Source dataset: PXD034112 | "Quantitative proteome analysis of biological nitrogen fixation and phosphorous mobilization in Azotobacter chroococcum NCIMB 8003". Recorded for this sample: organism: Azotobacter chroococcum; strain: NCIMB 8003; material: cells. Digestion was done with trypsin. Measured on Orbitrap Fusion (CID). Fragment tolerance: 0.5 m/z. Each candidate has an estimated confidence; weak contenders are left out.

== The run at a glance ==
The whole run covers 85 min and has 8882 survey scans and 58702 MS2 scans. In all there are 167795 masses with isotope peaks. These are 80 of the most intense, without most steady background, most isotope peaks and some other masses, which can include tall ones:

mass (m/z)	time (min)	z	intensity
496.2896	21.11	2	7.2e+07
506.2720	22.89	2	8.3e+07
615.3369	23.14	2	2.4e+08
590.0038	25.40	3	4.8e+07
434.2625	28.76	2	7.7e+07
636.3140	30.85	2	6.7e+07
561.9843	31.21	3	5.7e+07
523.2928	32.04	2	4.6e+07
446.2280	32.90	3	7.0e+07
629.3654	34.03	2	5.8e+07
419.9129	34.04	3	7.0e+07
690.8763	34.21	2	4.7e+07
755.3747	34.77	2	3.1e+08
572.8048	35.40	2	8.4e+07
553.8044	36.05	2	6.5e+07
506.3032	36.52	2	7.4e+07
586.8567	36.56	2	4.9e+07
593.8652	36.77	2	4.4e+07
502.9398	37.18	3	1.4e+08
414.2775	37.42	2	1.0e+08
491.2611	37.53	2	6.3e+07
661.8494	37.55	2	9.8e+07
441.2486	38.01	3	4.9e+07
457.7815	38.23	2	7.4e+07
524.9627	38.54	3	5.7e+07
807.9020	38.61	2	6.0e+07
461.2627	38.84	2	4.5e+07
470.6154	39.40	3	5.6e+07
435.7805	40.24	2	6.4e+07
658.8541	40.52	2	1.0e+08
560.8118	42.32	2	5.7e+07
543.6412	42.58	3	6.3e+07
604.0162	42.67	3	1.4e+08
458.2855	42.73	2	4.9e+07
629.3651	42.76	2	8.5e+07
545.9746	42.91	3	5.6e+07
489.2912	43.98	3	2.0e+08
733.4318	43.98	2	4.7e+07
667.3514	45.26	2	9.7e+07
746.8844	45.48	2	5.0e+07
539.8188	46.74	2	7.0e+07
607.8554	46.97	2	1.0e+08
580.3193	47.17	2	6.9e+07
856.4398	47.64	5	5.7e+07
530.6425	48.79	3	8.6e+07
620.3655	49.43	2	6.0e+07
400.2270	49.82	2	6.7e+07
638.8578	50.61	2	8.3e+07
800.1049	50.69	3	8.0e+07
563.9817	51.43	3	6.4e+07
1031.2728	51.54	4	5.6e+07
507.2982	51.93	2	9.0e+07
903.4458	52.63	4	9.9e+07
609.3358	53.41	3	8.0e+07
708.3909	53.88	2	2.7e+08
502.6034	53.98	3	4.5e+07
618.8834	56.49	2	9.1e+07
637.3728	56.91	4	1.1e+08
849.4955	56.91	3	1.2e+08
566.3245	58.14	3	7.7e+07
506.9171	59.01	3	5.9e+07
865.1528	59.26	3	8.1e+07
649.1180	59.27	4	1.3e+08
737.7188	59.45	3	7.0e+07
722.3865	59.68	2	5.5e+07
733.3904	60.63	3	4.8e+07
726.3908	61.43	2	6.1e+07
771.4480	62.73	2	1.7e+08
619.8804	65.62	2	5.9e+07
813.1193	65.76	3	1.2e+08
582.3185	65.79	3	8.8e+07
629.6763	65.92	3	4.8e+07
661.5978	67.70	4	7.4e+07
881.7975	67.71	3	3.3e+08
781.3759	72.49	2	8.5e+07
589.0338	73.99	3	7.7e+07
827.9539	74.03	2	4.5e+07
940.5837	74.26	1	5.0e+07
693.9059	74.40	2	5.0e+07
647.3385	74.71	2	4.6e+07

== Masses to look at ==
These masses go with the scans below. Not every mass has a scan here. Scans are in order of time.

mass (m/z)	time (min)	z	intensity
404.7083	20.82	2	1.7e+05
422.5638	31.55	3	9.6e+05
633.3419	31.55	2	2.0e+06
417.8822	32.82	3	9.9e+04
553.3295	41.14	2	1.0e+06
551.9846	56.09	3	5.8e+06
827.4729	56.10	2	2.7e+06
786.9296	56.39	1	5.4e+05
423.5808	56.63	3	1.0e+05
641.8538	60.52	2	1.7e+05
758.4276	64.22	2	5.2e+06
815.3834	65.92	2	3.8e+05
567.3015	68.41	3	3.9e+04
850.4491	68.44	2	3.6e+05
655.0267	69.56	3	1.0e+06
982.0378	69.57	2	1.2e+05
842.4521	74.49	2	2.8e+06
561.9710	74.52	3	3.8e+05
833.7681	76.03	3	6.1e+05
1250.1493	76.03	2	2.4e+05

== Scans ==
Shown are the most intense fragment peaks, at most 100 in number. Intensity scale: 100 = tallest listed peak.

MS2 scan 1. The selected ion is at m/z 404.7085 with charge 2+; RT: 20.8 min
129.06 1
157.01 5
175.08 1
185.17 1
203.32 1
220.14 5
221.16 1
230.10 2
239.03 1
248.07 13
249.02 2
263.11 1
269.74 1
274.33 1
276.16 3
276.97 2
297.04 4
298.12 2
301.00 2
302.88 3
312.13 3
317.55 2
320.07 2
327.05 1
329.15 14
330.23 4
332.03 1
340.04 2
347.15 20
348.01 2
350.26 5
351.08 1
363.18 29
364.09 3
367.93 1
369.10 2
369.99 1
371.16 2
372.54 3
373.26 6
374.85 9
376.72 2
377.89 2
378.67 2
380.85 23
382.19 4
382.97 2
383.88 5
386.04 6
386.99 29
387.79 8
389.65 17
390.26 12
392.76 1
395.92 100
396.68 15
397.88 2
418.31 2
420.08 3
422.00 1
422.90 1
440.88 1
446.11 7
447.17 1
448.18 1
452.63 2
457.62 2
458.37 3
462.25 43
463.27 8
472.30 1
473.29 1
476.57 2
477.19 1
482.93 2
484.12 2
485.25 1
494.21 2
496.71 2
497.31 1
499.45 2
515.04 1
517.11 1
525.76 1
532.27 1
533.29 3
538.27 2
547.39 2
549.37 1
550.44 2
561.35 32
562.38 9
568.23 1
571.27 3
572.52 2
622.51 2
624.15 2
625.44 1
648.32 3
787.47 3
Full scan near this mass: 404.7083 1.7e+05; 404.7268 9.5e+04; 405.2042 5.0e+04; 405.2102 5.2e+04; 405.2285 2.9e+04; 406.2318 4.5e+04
Match: C(cam)SVVSTR
Confidence: very high, 99%
Other candidates: nothing close
Peak identities:
ion	m/z
y1-H2O	157.01
a2	220.14
b2-H2O	230.10
b2	248.07
y2	276.16
b3-H2O	329.15
b3	347.15
y3	363.18
y3 isotope	364.09
precursor-H2O^2	395.92
b4	446.11
b4 isotope	447.17
y4	462.25
y4 isotope	463.27
b5	533.29
y5	561.35
y5 isotope	562.38
y6	648.32

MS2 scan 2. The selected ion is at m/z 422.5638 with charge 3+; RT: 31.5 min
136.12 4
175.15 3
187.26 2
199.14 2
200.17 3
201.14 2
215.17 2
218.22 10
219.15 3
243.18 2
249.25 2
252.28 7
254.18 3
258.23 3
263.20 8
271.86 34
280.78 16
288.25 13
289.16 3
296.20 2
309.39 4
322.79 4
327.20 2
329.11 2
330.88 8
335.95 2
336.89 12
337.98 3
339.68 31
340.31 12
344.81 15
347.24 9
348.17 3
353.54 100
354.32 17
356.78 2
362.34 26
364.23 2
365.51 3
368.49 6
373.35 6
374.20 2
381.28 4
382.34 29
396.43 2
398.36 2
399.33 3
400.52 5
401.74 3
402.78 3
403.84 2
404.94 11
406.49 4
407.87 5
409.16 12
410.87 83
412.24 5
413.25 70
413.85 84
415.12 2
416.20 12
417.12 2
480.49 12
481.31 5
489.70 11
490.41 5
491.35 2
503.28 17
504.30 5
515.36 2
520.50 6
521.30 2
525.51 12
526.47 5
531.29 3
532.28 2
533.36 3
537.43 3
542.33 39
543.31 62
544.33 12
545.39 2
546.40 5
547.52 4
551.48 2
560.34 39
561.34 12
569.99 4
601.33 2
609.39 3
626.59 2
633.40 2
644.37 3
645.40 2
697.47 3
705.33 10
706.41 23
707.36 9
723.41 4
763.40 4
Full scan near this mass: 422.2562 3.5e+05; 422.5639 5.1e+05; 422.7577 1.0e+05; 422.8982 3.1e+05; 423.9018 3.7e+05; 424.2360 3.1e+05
Match: GRLSEYGSQLR
Confidence: very high, 99%
Other candidates: nothing close
Peak identities:
ion	m/z
immonium Y	136.12
y1	175.15
b5-H2O^2	263.20
y5-H2O^2 or b5^2	271.86
y5^2	280.78
y2	288.25
b3	327.20
b6-H2O^2	344.81
y6^2	362.34
b7^2	382.34
y3	416.20
y3 isotope	417.12
b9^2	489.70
y4	503.28
y4 isotope	504.30
b5	543.31
b5 isotope	544.33
y5	560.34
y5 isotope	561.34
b6	706.41
b6 isotope	707.36
y6	723.41
b7	763.40

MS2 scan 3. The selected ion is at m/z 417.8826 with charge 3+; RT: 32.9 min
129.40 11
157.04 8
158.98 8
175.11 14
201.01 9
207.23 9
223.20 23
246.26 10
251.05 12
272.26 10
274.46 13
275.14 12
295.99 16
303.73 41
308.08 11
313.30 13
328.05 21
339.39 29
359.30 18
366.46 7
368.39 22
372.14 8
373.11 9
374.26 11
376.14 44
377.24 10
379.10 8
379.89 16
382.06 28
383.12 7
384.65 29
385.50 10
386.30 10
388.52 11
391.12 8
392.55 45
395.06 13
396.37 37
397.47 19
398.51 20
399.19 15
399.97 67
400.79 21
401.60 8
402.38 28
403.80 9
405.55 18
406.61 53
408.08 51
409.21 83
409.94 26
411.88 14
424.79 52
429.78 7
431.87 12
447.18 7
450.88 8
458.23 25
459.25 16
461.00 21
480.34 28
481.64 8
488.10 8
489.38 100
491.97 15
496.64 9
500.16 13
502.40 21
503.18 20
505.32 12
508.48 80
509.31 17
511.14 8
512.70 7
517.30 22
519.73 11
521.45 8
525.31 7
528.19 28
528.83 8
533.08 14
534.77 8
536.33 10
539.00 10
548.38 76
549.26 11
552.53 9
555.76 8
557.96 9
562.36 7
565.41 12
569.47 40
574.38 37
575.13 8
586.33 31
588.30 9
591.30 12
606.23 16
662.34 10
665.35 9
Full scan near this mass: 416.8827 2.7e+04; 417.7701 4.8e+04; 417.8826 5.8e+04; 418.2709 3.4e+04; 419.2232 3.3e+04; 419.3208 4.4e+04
Match: NC(cam)EIEGKFVR
Confidence: very high, 99%
Other candidates: nothing close
Peak identities:
ion	m/z
y1-H2O	157.04
y1	175.11
y5^2	303.73
y6^2	368.39
a3	376.14
y7^2	424.79
y8^2	489.38
b4	517.30
y9^2	569.47
y5	606.23

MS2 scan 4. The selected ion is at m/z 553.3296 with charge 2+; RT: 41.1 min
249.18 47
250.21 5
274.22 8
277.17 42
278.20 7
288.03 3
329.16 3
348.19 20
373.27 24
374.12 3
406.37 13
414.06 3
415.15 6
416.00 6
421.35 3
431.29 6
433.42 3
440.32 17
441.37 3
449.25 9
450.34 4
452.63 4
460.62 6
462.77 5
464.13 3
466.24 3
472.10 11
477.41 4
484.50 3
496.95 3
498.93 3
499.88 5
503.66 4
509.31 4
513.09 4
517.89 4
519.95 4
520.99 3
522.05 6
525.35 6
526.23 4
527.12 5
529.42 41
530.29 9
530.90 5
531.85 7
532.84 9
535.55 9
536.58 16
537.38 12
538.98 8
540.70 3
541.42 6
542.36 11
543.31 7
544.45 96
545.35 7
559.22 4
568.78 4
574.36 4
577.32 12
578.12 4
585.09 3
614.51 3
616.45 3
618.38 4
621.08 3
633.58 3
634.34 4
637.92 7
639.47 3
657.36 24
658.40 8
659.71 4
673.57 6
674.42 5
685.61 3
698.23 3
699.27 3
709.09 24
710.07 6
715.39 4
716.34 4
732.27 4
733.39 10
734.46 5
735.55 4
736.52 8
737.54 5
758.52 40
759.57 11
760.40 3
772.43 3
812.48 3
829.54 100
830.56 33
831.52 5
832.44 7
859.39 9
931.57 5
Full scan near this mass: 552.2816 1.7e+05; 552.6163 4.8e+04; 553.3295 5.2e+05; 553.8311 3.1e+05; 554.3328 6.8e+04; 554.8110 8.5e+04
Match: YLATQGVVVR
Confidence: very high, 99%
Other candidates: nothing close
Peak identities:
ion	m/z
a2	249.18
y2	274.22
b2	277.17
b3	348.19
y3	373.27
y3 isotope	374.12
y8-H2O^2	406.37
b4-H2O	431.29
b4	449.25
b4 isotope	450.34
y9^2	472.10
y5	529.42
y5 isotope	530.29
precursor-H2O^2	544.45
b5	577.32
b6	634.34
y6	657.36
y6 isotope	658.40
b7-H2O	715.39
b7	733.39
b7 isotope	734.46
y7	758.52
y7 isotope	759.57
y8-NH3	812.48
y8	829.54
y8 isotope	830.56
b8	832.44
b9	931.57

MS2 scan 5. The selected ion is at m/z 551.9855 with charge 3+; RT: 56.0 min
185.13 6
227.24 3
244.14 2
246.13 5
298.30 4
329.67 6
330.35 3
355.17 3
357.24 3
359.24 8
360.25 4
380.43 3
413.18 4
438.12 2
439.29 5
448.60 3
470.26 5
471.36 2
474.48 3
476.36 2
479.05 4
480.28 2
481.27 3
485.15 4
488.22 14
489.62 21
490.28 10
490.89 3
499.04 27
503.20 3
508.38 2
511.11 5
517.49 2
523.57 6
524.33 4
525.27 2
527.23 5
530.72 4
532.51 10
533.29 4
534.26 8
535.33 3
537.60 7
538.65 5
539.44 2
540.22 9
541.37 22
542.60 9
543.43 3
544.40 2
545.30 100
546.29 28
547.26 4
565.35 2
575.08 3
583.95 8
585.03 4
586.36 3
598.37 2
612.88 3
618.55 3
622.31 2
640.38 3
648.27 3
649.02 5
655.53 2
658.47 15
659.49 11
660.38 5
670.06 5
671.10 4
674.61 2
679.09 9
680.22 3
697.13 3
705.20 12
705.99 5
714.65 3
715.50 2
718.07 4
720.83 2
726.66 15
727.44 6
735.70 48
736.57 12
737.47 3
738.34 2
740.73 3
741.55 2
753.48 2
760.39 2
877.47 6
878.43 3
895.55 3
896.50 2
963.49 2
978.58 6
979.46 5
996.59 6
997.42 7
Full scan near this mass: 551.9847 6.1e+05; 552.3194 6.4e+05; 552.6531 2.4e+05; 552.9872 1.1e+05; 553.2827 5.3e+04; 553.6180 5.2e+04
Match: ALLDKPADATLGELAR
Confidence: very high, 99%
Other candidates: nothing close
Peak identities:
ion	m/z
b2	185.13
y2	246.13
b3	298.30
y3	359.24
y4-H2O	470.26
y4	488.22
b10^2	499.04
b5	541.37
y5	545.30
y5 isotope	546.29
y6	658.47
y13^2	679.09
b14^2	705.20
y14-H2O^2	726.66
y14^2	735.70
b9	895.55
b9 isotope	896.50
b10	996.59

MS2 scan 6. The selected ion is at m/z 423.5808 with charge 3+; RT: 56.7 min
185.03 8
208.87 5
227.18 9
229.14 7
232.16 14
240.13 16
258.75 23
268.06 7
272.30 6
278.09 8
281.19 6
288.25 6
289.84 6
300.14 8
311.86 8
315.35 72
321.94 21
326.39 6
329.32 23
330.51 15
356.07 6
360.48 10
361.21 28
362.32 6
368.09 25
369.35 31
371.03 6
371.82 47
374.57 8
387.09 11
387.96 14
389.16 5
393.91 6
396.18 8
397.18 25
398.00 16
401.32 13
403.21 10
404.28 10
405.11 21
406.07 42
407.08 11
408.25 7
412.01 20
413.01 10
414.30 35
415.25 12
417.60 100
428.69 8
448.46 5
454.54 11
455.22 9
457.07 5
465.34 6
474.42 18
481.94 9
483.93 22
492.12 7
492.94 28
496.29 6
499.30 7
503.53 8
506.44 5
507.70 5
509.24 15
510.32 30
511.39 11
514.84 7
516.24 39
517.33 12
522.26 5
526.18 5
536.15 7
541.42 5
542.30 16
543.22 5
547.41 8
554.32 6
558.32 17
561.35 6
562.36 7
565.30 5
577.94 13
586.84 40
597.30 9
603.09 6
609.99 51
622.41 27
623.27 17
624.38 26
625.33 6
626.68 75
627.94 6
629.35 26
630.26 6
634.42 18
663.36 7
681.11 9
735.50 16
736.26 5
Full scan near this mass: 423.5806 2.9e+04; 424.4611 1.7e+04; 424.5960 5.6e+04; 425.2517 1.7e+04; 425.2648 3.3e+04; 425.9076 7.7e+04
Match: QGVELLLFHGR
Confidence: very high, 99%
Other candidates: nothing close
Peak identities:
ion	m/z
y2	232.16
y5^2	315.35
y3	369.35
y6^2	371.82
b4-H2O	396.18
b4	414.30
b4 isotope	415.25
precursor-H2O^3	417.60
y8^2	492.94
y4	516.24
y4 isotope	517.33
y9^2	542.30
y5	629.35
y5 isotope	630.26

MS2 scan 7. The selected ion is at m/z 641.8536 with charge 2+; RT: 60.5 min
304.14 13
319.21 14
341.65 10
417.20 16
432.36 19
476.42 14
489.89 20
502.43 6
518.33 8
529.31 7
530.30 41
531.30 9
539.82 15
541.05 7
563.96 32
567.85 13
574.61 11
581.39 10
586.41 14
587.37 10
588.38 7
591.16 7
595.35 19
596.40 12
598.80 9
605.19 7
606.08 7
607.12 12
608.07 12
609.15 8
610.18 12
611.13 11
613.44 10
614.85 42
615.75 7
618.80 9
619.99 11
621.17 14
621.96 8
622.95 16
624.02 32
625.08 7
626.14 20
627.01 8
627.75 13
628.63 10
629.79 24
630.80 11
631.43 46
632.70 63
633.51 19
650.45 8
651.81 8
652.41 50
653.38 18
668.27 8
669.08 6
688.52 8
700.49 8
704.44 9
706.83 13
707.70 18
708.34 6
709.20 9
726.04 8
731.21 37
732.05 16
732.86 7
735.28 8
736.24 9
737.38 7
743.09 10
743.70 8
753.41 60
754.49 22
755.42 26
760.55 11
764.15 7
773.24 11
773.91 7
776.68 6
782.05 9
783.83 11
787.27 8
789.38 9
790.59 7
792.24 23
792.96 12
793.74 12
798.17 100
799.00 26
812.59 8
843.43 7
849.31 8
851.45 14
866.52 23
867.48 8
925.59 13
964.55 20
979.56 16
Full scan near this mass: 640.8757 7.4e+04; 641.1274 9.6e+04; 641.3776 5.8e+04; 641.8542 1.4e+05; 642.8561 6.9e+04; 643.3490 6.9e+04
Match: GVM(ox)ILTGYLGSR
Confidence: very high, 99%
Other candidates: nothing close
Peak identities:
ion	m/z
b3	304.14
y3	319.21
b4	417.20
y4	432.36
a5	502.43
b5	530.30
b5 isotope	531.30
y10^2	563.96
y5	595.35
y11^2 or b6-H2O	613.44
b6	631.43
precursor-H2O^2	632.70
y6	652.41
y6 isotope	653.38
y7	753.41
y7 isotope	754.49
b8	851.45
y8	866.52
y8 isotope	867.48
b9	964.55
y9	979.56

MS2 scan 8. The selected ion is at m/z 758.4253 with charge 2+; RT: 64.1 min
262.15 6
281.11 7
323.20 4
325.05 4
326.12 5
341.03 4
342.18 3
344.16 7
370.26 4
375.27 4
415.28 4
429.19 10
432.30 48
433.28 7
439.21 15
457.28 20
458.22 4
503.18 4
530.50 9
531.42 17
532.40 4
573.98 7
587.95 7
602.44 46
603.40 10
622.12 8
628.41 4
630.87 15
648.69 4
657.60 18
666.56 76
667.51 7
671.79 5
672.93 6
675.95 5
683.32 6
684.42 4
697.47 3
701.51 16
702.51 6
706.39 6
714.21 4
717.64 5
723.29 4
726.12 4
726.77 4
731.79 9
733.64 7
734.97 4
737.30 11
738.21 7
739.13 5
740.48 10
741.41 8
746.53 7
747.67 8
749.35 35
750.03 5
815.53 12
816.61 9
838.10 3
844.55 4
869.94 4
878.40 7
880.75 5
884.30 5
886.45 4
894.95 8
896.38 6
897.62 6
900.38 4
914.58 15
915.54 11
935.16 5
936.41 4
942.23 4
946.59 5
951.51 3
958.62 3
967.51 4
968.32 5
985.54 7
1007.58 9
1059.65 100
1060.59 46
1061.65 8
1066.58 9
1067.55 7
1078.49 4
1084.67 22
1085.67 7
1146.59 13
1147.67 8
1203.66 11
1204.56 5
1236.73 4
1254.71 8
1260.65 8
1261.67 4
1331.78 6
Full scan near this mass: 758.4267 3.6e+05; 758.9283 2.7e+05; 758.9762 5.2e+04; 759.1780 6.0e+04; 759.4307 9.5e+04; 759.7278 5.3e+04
Match: AIAGGSPFNVAVGLSR
Confidence: very high, 99%
Other candidates: nothing close
Peak identities:
ion	m/z
y2	262.15
b5	370.26
y3	375.27
y4-NH3	415.28
y4	432.30
y4 isotope	433.28
b6-H2O	439.21
b6	457.28
b6 isotope	458.22
y10^2	530.50
y5	531.42
y5 isotope	532.40
y6	602.44
y6 isotope	603.40
y13^2	630.87
y14-H2O^2	657.60
y14^2	666.56
y7	701.51
y7 isotope	702.51
precursor-H2O^2	749.35
y8	815.53
b10	914.58
b10 isotope	915.54
b11-H2O	967.51
b11	985.54
y10	1059.65
y10 isotope	1060.59
b12-H2O	1066.58
b12	1084.67
b12 isotope	1085.67
y11	1146.59
y11 isotope	1147.67
y12	1203.66
y12 isotope	1204.56
b14-H2O	1236.73
b14	1254.71
y13	1260.65
y13 isotope	1261.67
y14	1331.78

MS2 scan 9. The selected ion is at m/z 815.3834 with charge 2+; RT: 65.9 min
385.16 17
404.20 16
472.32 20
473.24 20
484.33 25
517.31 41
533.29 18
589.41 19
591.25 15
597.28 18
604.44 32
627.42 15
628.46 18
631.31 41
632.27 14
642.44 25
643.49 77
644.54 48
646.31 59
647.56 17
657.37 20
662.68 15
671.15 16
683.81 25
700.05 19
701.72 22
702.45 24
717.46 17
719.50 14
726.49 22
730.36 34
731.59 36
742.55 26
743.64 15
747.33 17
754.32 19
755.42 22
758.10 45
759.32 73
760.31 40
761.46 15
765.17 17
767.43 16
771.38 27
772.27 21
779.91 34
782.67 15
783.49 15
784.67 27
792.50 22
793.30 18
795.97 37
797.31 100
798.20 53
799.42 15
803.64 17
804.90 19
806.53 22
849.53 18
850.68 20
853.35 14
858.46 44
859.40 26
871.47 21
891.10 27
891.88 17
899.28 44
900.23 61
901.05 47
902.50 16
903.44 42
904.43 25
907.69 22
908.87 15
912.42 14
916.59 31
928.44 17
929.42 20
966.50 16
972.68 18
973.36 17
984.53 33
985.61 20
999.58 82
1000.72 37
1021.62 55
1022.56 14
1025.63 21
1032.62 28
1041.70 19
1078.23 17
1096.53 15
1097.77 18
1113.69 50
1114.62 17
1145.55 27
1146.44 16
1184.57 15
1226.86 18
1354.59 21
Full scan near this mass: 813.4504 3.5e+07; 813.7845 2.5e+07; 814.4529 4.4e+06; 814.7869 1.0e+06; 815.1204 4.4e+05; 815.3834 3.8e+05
Match: DGDGTYYVLEDNLR
Confidence: very high, 99%
Other candidates: nothing close
Peak identities:
ion	m/z
y4	517.31
b6-H2O	591.25
y10^2	643.49
y5	646.31
b7-H2O	754.32
y13^2	758.10
y6	759.32
y6 isotope	760.31
precursor-H2O^2	806.53
b8-H2O	853.35
y7	858.46
y7 isotope	859.40
b8	871.47
b9-H2O	966.50
b9	984.53
b9 isotope	985.61
y8	1021.62
y8 isotope	1022.56
b10	1113.69
b10 isotope	1114.62
y9	1184.57

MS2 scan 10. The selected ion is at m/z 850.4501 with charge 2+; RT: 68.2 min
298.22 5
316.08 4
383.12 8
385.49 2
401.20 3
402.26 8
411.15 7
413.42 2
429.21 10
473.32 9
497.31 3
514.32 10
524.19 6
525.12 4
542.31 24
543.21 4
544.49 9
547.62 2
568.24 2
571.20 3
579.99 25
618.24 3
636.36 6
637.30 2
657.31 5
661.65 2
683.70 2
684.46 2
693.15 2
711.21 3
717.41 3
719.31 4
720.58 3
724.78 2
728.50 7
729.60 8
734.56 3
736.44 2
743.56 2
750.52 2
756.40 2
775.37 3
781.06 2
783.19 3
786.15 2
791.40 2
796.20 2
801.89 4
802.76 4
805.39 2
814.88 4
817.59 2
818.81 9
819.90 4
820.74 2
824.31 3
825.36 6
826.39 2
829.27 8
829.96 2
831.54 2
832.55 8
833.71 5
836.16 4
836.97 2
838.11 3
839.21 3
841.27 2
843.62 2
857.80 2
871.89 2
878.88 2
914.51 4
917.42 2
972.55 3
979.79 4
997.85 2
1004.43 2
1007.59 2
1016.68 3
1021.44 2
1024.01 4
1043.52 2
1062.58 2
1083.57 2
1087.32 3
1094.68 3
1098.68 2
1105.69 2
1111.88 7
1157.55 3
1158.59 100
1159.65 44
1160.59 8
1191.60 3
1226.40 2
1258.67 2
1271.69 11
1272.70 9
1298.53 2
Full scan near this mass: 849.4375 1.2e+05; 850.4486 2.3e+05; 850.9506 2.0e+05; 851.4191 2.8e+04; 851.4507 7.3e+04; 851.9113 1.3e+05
Match: EADILPM(ox)ADALAAGGLR
Confidence: very high, 99%
Other candidates: nothing close
Peak identities:
ion	m/z
b3	316.08
a4	401.20
y4	402.26
b4-H2O	411.15
b4	429.21
y5	473.32
a5	514.32
b5-H2O	524.19
b5	542.31
b5 isotope	543.21
y6	544.49
y12^2	579.99
y13^2	636.36
y8	728.50
y10	914.51
b9	972.55
y12	1158.59
y12 isotope	1159.65
y13	1271.69
y13 isotope	1272.70

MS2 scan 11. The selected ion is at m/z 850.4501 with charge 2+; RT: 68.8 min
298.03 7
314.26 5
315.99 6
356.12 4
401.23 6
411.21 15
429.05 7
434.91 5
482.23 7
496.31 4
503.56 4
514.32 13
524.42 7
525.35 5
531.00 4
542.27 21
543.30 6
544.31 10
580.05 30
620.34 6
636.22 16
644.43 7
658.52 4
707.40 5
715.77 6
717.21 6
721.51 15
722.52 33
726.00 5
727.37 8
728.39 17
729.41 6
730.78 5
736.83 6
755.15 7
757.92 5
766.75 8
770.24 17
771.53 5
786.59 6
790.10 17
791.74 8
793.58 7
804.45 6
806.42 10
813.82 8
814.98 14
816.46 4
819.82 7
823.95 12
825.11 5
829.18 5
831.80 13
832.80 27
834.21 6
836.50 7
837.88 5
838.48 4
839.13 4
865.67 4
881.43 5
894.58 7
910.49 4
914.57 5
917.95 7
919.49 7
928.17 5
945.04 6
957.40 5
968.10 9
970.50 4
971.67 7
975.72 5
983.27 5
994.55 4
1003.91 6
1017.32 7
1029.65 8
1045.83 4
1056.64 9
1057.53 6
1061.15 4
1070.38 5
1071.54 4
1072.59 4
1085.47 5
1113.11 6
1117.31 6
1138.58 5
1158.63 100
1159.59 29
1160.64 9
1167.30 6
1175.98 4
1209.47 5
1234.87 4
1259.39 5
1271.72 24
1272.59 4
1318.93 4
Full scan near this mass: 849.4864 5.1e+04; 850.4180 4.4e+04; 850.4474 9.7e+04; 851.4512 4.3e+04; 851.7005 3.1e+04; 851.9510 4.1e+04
The same precursor as scan 10. Shared peaks include scan 10's b5, y6, y8, y10, y12, y12^2, y13 and y13^2.
Match: EADILPM(ox)ADALAAGGLR
Confidence: high, 90%
Other candidates: nothing close
Peak identities:
ion	m/z
b3-H2O	298.03
a4	401.23
b4-H2O	411.21
a5	514.32
b5	542.27
b5 isotope	543.30
y6	544.31
y12^2	580.05
y13^2	636.22
y8	728.39
y8 isotope	729.41
y10	914.57
b11-H2O	1138.58
y12	1158.63
y12 isotope	1159.59
y13	1271.72
y13 isotope	1272.59

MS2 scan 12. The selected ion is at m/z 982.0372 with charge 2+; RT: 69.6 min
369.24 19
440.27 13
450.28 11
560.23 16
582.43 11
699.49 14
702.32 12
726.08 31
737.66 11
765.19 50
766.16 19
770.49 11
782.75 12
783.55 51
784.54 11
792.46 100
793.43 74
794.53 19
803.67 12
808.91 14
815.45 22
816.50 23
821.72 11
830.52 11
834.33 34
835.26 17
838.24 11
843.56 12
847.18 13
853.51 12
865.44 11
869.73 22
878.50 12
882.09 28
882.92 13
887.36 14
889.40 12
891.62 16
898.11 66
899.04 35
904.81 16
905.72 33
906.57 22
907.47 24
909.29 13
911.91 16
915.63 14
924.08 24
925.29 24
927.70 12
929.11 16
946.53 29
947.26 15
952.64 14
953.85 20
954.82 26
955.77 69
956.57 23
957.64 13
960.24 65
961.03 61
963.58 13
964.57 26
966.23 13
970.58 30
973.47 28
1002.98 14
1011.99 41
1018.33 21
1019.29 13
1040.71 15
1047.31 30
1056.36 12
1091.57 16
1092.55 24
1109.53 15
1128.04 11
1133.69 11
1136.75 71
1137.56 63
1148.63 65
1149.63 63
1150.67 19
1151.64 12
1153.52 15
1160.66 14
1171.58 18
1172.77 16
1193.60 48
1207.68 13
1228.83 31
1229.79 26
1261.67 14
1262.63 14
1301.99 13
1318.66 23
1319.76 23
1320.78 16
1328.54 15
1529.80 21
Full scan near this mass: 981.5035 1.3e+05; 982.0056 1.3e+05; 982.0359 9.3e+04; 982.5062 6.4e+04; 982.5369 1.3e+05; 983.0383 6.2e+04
Match: AEFSPLGLGDALPIAAAHGR
Confidence: very high, 99%
Other candidates: nothing close
Peak identities:
ion	m/z
y3	369.24
y4	440.27
y6	582.43
b7	702.32
y16^2	765.19
y8	792.46
b8	815.45
y18^2	882.09
y9	905.72
y9 isotope	906.57
y19^2	946.53
y11	1091.57
y12	1148.63
b12-H2O	1153.52
b12	1171.58
b12 isotope	1172.77
y13	1261.67
y14	1318.66
y14 isotope	1319.76

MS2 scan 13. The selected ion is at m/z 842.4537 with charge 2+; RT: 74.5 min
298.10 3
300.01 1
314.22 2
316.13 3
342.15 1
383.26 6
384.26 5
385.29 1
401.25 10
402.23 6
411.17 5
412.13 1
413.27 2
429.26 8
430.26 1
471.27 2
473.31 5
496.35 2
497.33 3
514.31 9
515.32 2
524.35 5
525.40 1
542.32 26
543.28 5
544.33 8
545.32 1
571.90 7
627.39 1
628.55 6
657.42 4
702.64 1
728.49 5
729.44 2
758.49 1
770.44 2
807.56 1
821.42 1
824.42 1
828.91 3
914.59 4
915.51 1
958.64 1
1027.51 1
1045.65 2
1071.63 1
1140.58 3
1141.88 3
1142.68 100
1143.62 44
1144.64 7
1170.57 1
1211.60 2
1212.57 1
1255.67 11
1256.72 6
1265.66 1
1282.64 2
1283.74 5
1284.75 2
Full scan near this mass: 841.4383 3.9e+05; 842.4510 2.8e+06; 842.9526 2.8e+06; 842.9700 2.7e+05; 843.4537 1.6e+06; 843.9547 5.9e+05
Relative to scan 10, the neutral mass is about 15.99 Da lighter. Shared peaks include that scan's b3, b4, b5, y4, y5, y6, y8 and y10. Moved by the same mass, divided by the ion's charge: that scan's y12 to 1142.68, y12^2 to 571.90, y13 to 1255.67, y13^2 to 628.55.
Match: EADILPMADALAAGGLR
Confidence: very high, 99%
Other candidates: nothing close
Peak identities:
ion	m/z
b3-H2O	298.10
b3	316.13
a4	401.25
y4	402.23
b4-H2O	411.17
b4-H2O isotope	412.13
b4	429.26
b4 isotope	430.26
y5	473.31
a5	514.31
b5-H2O	524.35
b5-H2O isotope	525.40
b5	542.32
b5 isotope	543.28
y6	544.33
y6 isotope	545.32
y12^2	571.90
y13^2	628.55
y7	657.42
y8	728.49
y8 isotope	729.44
y10	914.59
y10 isotope	915.51
y11	1045.65
b11	1140.58
y12	1142.68
y12 isotope	1143.62
y13	1255.67
y13 isotope	1256.72

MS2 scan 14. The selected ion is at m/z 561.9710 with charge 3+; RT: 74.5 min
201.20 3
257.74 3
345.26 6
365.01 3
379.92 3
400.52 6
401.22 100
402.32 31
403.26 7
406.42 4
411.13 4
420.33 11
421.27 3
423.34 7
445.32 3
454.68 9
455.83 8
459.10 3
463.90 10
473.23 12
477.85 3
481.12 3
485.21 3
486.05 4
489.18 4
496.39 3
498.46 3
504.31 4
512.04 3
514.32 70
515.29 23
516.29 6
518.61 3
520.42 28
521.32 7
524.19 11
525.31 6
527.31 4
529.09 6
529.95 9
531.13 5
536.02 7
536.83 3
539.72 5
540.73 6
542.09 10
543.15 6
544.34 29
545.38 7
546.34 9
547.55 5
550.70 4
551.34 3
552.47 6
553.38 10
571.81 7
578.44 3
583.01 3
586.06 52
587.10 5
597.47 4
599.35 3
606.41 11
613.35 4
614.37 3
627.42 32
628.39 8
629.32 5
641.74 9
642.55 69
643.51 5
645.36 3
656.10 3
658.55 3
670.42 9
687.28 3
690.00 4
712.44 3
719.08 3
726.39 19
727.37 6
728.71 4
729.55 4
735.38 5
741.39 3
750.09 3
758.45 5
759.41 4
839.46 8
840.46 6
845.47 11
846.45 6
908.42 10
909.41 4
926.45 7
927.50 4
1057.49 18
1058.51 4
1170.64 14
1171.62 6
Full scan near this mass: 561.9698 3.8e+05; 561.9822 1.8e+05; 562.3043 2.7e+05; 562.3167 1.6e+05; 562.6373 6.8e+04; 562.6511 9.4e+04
The same neutral mass as scan 13, at another charge and at about the same time. The peaks in common include that scan's b5, y5 and y6.
Match: EADILPMADALAAGGLR
Confidence: very high, 99%
Other candidates: nothing close
Peak identities:
ion	m/z
b2	201.20
y3	345.26
a4	401.22
y5	473.23
b10^2	514.32
b5-H2O	524.19
b5	542.09
y6	544.34
y6 isotope	545.38
b12^2	606.41
b13^2	641.74
b14^2	670.42

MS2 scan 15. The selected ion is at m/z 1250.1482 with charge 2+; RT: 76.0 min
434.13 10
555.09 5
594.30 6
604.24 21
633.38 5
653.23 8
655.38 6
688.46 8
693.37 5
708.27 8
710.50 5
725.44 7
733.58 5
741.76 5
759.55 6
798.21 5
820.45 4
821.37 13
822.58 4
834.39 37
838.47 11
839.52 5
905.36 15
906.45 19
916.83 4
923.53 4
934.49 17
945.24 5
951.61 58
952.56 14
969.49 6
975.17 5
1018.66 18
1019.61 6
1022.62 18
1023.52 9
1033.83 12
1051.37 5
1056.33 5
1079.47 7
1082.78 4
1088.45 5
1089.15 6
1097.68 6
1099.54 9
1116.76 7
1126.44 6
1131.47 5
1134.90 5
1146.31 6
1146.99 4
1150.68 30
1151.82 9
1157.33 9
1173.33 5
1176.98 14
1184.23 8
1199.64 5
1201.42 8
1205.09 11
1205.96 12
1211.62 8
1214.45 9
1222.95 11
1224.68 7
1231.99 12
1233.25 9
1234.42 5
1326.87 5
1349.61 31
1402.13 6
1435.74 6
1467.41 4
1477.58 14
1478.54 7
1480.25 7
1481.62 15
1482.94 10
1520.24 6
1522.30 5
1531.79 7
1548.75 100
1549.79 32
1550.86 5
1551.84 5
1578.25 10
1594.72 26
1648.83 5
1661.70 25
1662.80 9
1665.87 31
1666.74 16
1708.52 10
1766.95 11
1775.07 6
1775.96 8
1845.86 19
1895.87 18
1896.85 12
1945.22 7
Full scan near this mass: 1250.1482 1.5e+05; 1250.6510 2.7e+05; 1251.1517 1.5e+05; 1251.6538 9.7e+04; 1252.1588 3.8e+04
Match: QQNALVALIAQDSELATEGLSAEQ
Confidence: very high, 99%
Other candidates: nothing close
Peak identities:
ion	m/z
y4	434.13
b5	555.09
y6	604.24
b7-NH3	708.27
b7	725.44
b8-H2O	820.45
b8-NH3	821.37
y8	834.39
b8	838.47
b8 isotope	839.52
y9	905.36
a9	923.53
b9-NH3	934.49
b9	951.61
b9 isotope	952.56
y10	1018.66
y10 isotope	1019.61
b10	1022.62
b10 isotope	1023.52
b11	1150.68
b11 isotope	1151.82
y13	1349.61
y14	1477.58
y14 isotope	1478.54
b14	1481.62
y15-NH3	1531.79
y15	1548.75
y15 isotope	1549.79
b15	1594.72
b16-NH3	1648.83
y16	1661.70
y16 isotope	1662.80
b16	1665.87
b16 isotope	1666.74
b17	1766.95
y18	1845.86
b18	1895.87
b18 isotope	1896.85

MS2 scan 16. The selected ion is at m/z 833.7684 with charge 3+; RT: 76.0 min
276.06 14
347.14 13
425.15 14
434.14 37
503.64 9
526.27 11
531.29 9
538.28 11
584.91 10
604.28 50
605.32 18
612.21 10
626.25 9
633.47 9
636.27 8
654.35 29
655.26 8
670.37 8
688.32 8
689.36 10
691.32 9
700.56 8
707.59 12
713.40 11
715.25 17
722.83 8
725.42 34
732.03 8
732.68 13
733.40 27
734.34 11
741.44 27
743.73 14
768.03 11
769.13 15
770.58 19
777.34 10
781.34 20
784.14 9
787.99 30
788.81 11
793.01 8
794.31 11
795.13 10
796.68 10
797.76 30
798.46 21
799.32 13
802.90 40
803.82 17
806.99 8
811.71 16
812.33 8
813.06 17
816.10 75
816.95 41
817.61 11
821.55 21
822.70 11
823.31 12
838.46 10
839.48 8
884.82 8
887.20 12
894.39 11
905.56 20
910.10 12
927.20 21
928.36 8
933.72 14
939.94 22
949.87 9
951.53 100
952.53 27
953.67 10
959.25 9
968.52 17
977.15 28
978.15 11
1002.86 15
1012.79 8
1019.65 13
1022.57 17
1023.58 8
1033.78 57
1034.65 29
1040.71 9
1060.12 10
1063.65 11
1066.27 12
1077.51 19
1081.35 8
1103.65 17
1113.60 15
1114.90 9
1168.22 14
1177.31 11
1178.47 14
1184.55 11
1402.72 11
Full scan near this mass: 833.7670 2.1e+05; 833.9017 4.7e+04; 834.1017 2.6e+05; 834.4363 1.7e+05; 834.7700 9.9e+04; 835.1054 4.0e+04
The same neutral mass as scan 15, in a different charge state and at about the same time. Recurring here: that scan's b7, b8, b9, b10, y4, y6 and y9.
Match: QQNALVALIAQDSELATEGLSAEQ
Confidence: high, 90%
Other candidates: nothing close
Peak identities:
ion	m/z
y2	276.06
y3	347.14
b4-NH3	425.15
y4	434.14
b5-NH3	538.28
y6	604.28
y6 isotope	605.32
b12^2	633.47
b6	654.35
b6 isotope	655.26
b7	725.42
y7	733.40
y7 isotope	734.34
b14^2	741.44
b15^2	797.76
b8	838.46
y9	905.56
b9	951.53
b9 isotope	952.53
b19^2	977.15
b10	1022.57
b10 isotope	1023.58
b20^2	1033.78
b23^2	1177.31

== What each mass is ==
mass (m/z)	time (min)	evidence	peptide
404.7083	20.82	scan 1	C(cam)SVVSTR
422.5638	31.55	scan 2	GRLSEYGSQLR
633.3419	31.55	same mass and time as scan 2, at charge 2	GRLSEYGSQLR
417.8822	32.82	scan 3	NC(cam)EIEGKFVR
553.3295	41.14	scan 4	YLATQGVVVR
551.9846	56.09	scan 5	ALLDKPADATLGELAR
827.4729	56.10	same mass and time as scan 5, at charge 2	ALLDKPADATLGELAR
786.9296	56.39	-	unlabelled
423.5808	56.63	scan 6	QGVELLLFHGR
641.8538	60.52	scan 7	GVM(ox)ILTGYLGSR
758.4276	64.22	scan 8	AIAGGSPFNVAVGLSR
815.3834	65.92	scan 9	DGDGTYYVLEDNLR
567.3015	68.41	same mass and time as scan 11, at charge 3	EADILPM(ox)ADALAAGGLR
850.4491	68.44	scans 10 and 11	EADILPM(ox)ADALAAGGLR
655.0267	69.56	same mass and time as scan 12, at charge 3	AEFSPLGLGDALPIAAAHGR
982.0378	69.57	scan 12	AEFSPLGLGDALPIAAAHGR
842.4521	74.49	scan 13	EADILPMADALAAGGLR
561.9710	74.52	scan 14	EADILPMADALAAGGLR
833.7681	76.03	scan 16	QQNALVALIAQDSELATEGLSAEQ
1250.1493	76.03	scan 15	QQNALVALIAQDSELATEGLSAEQ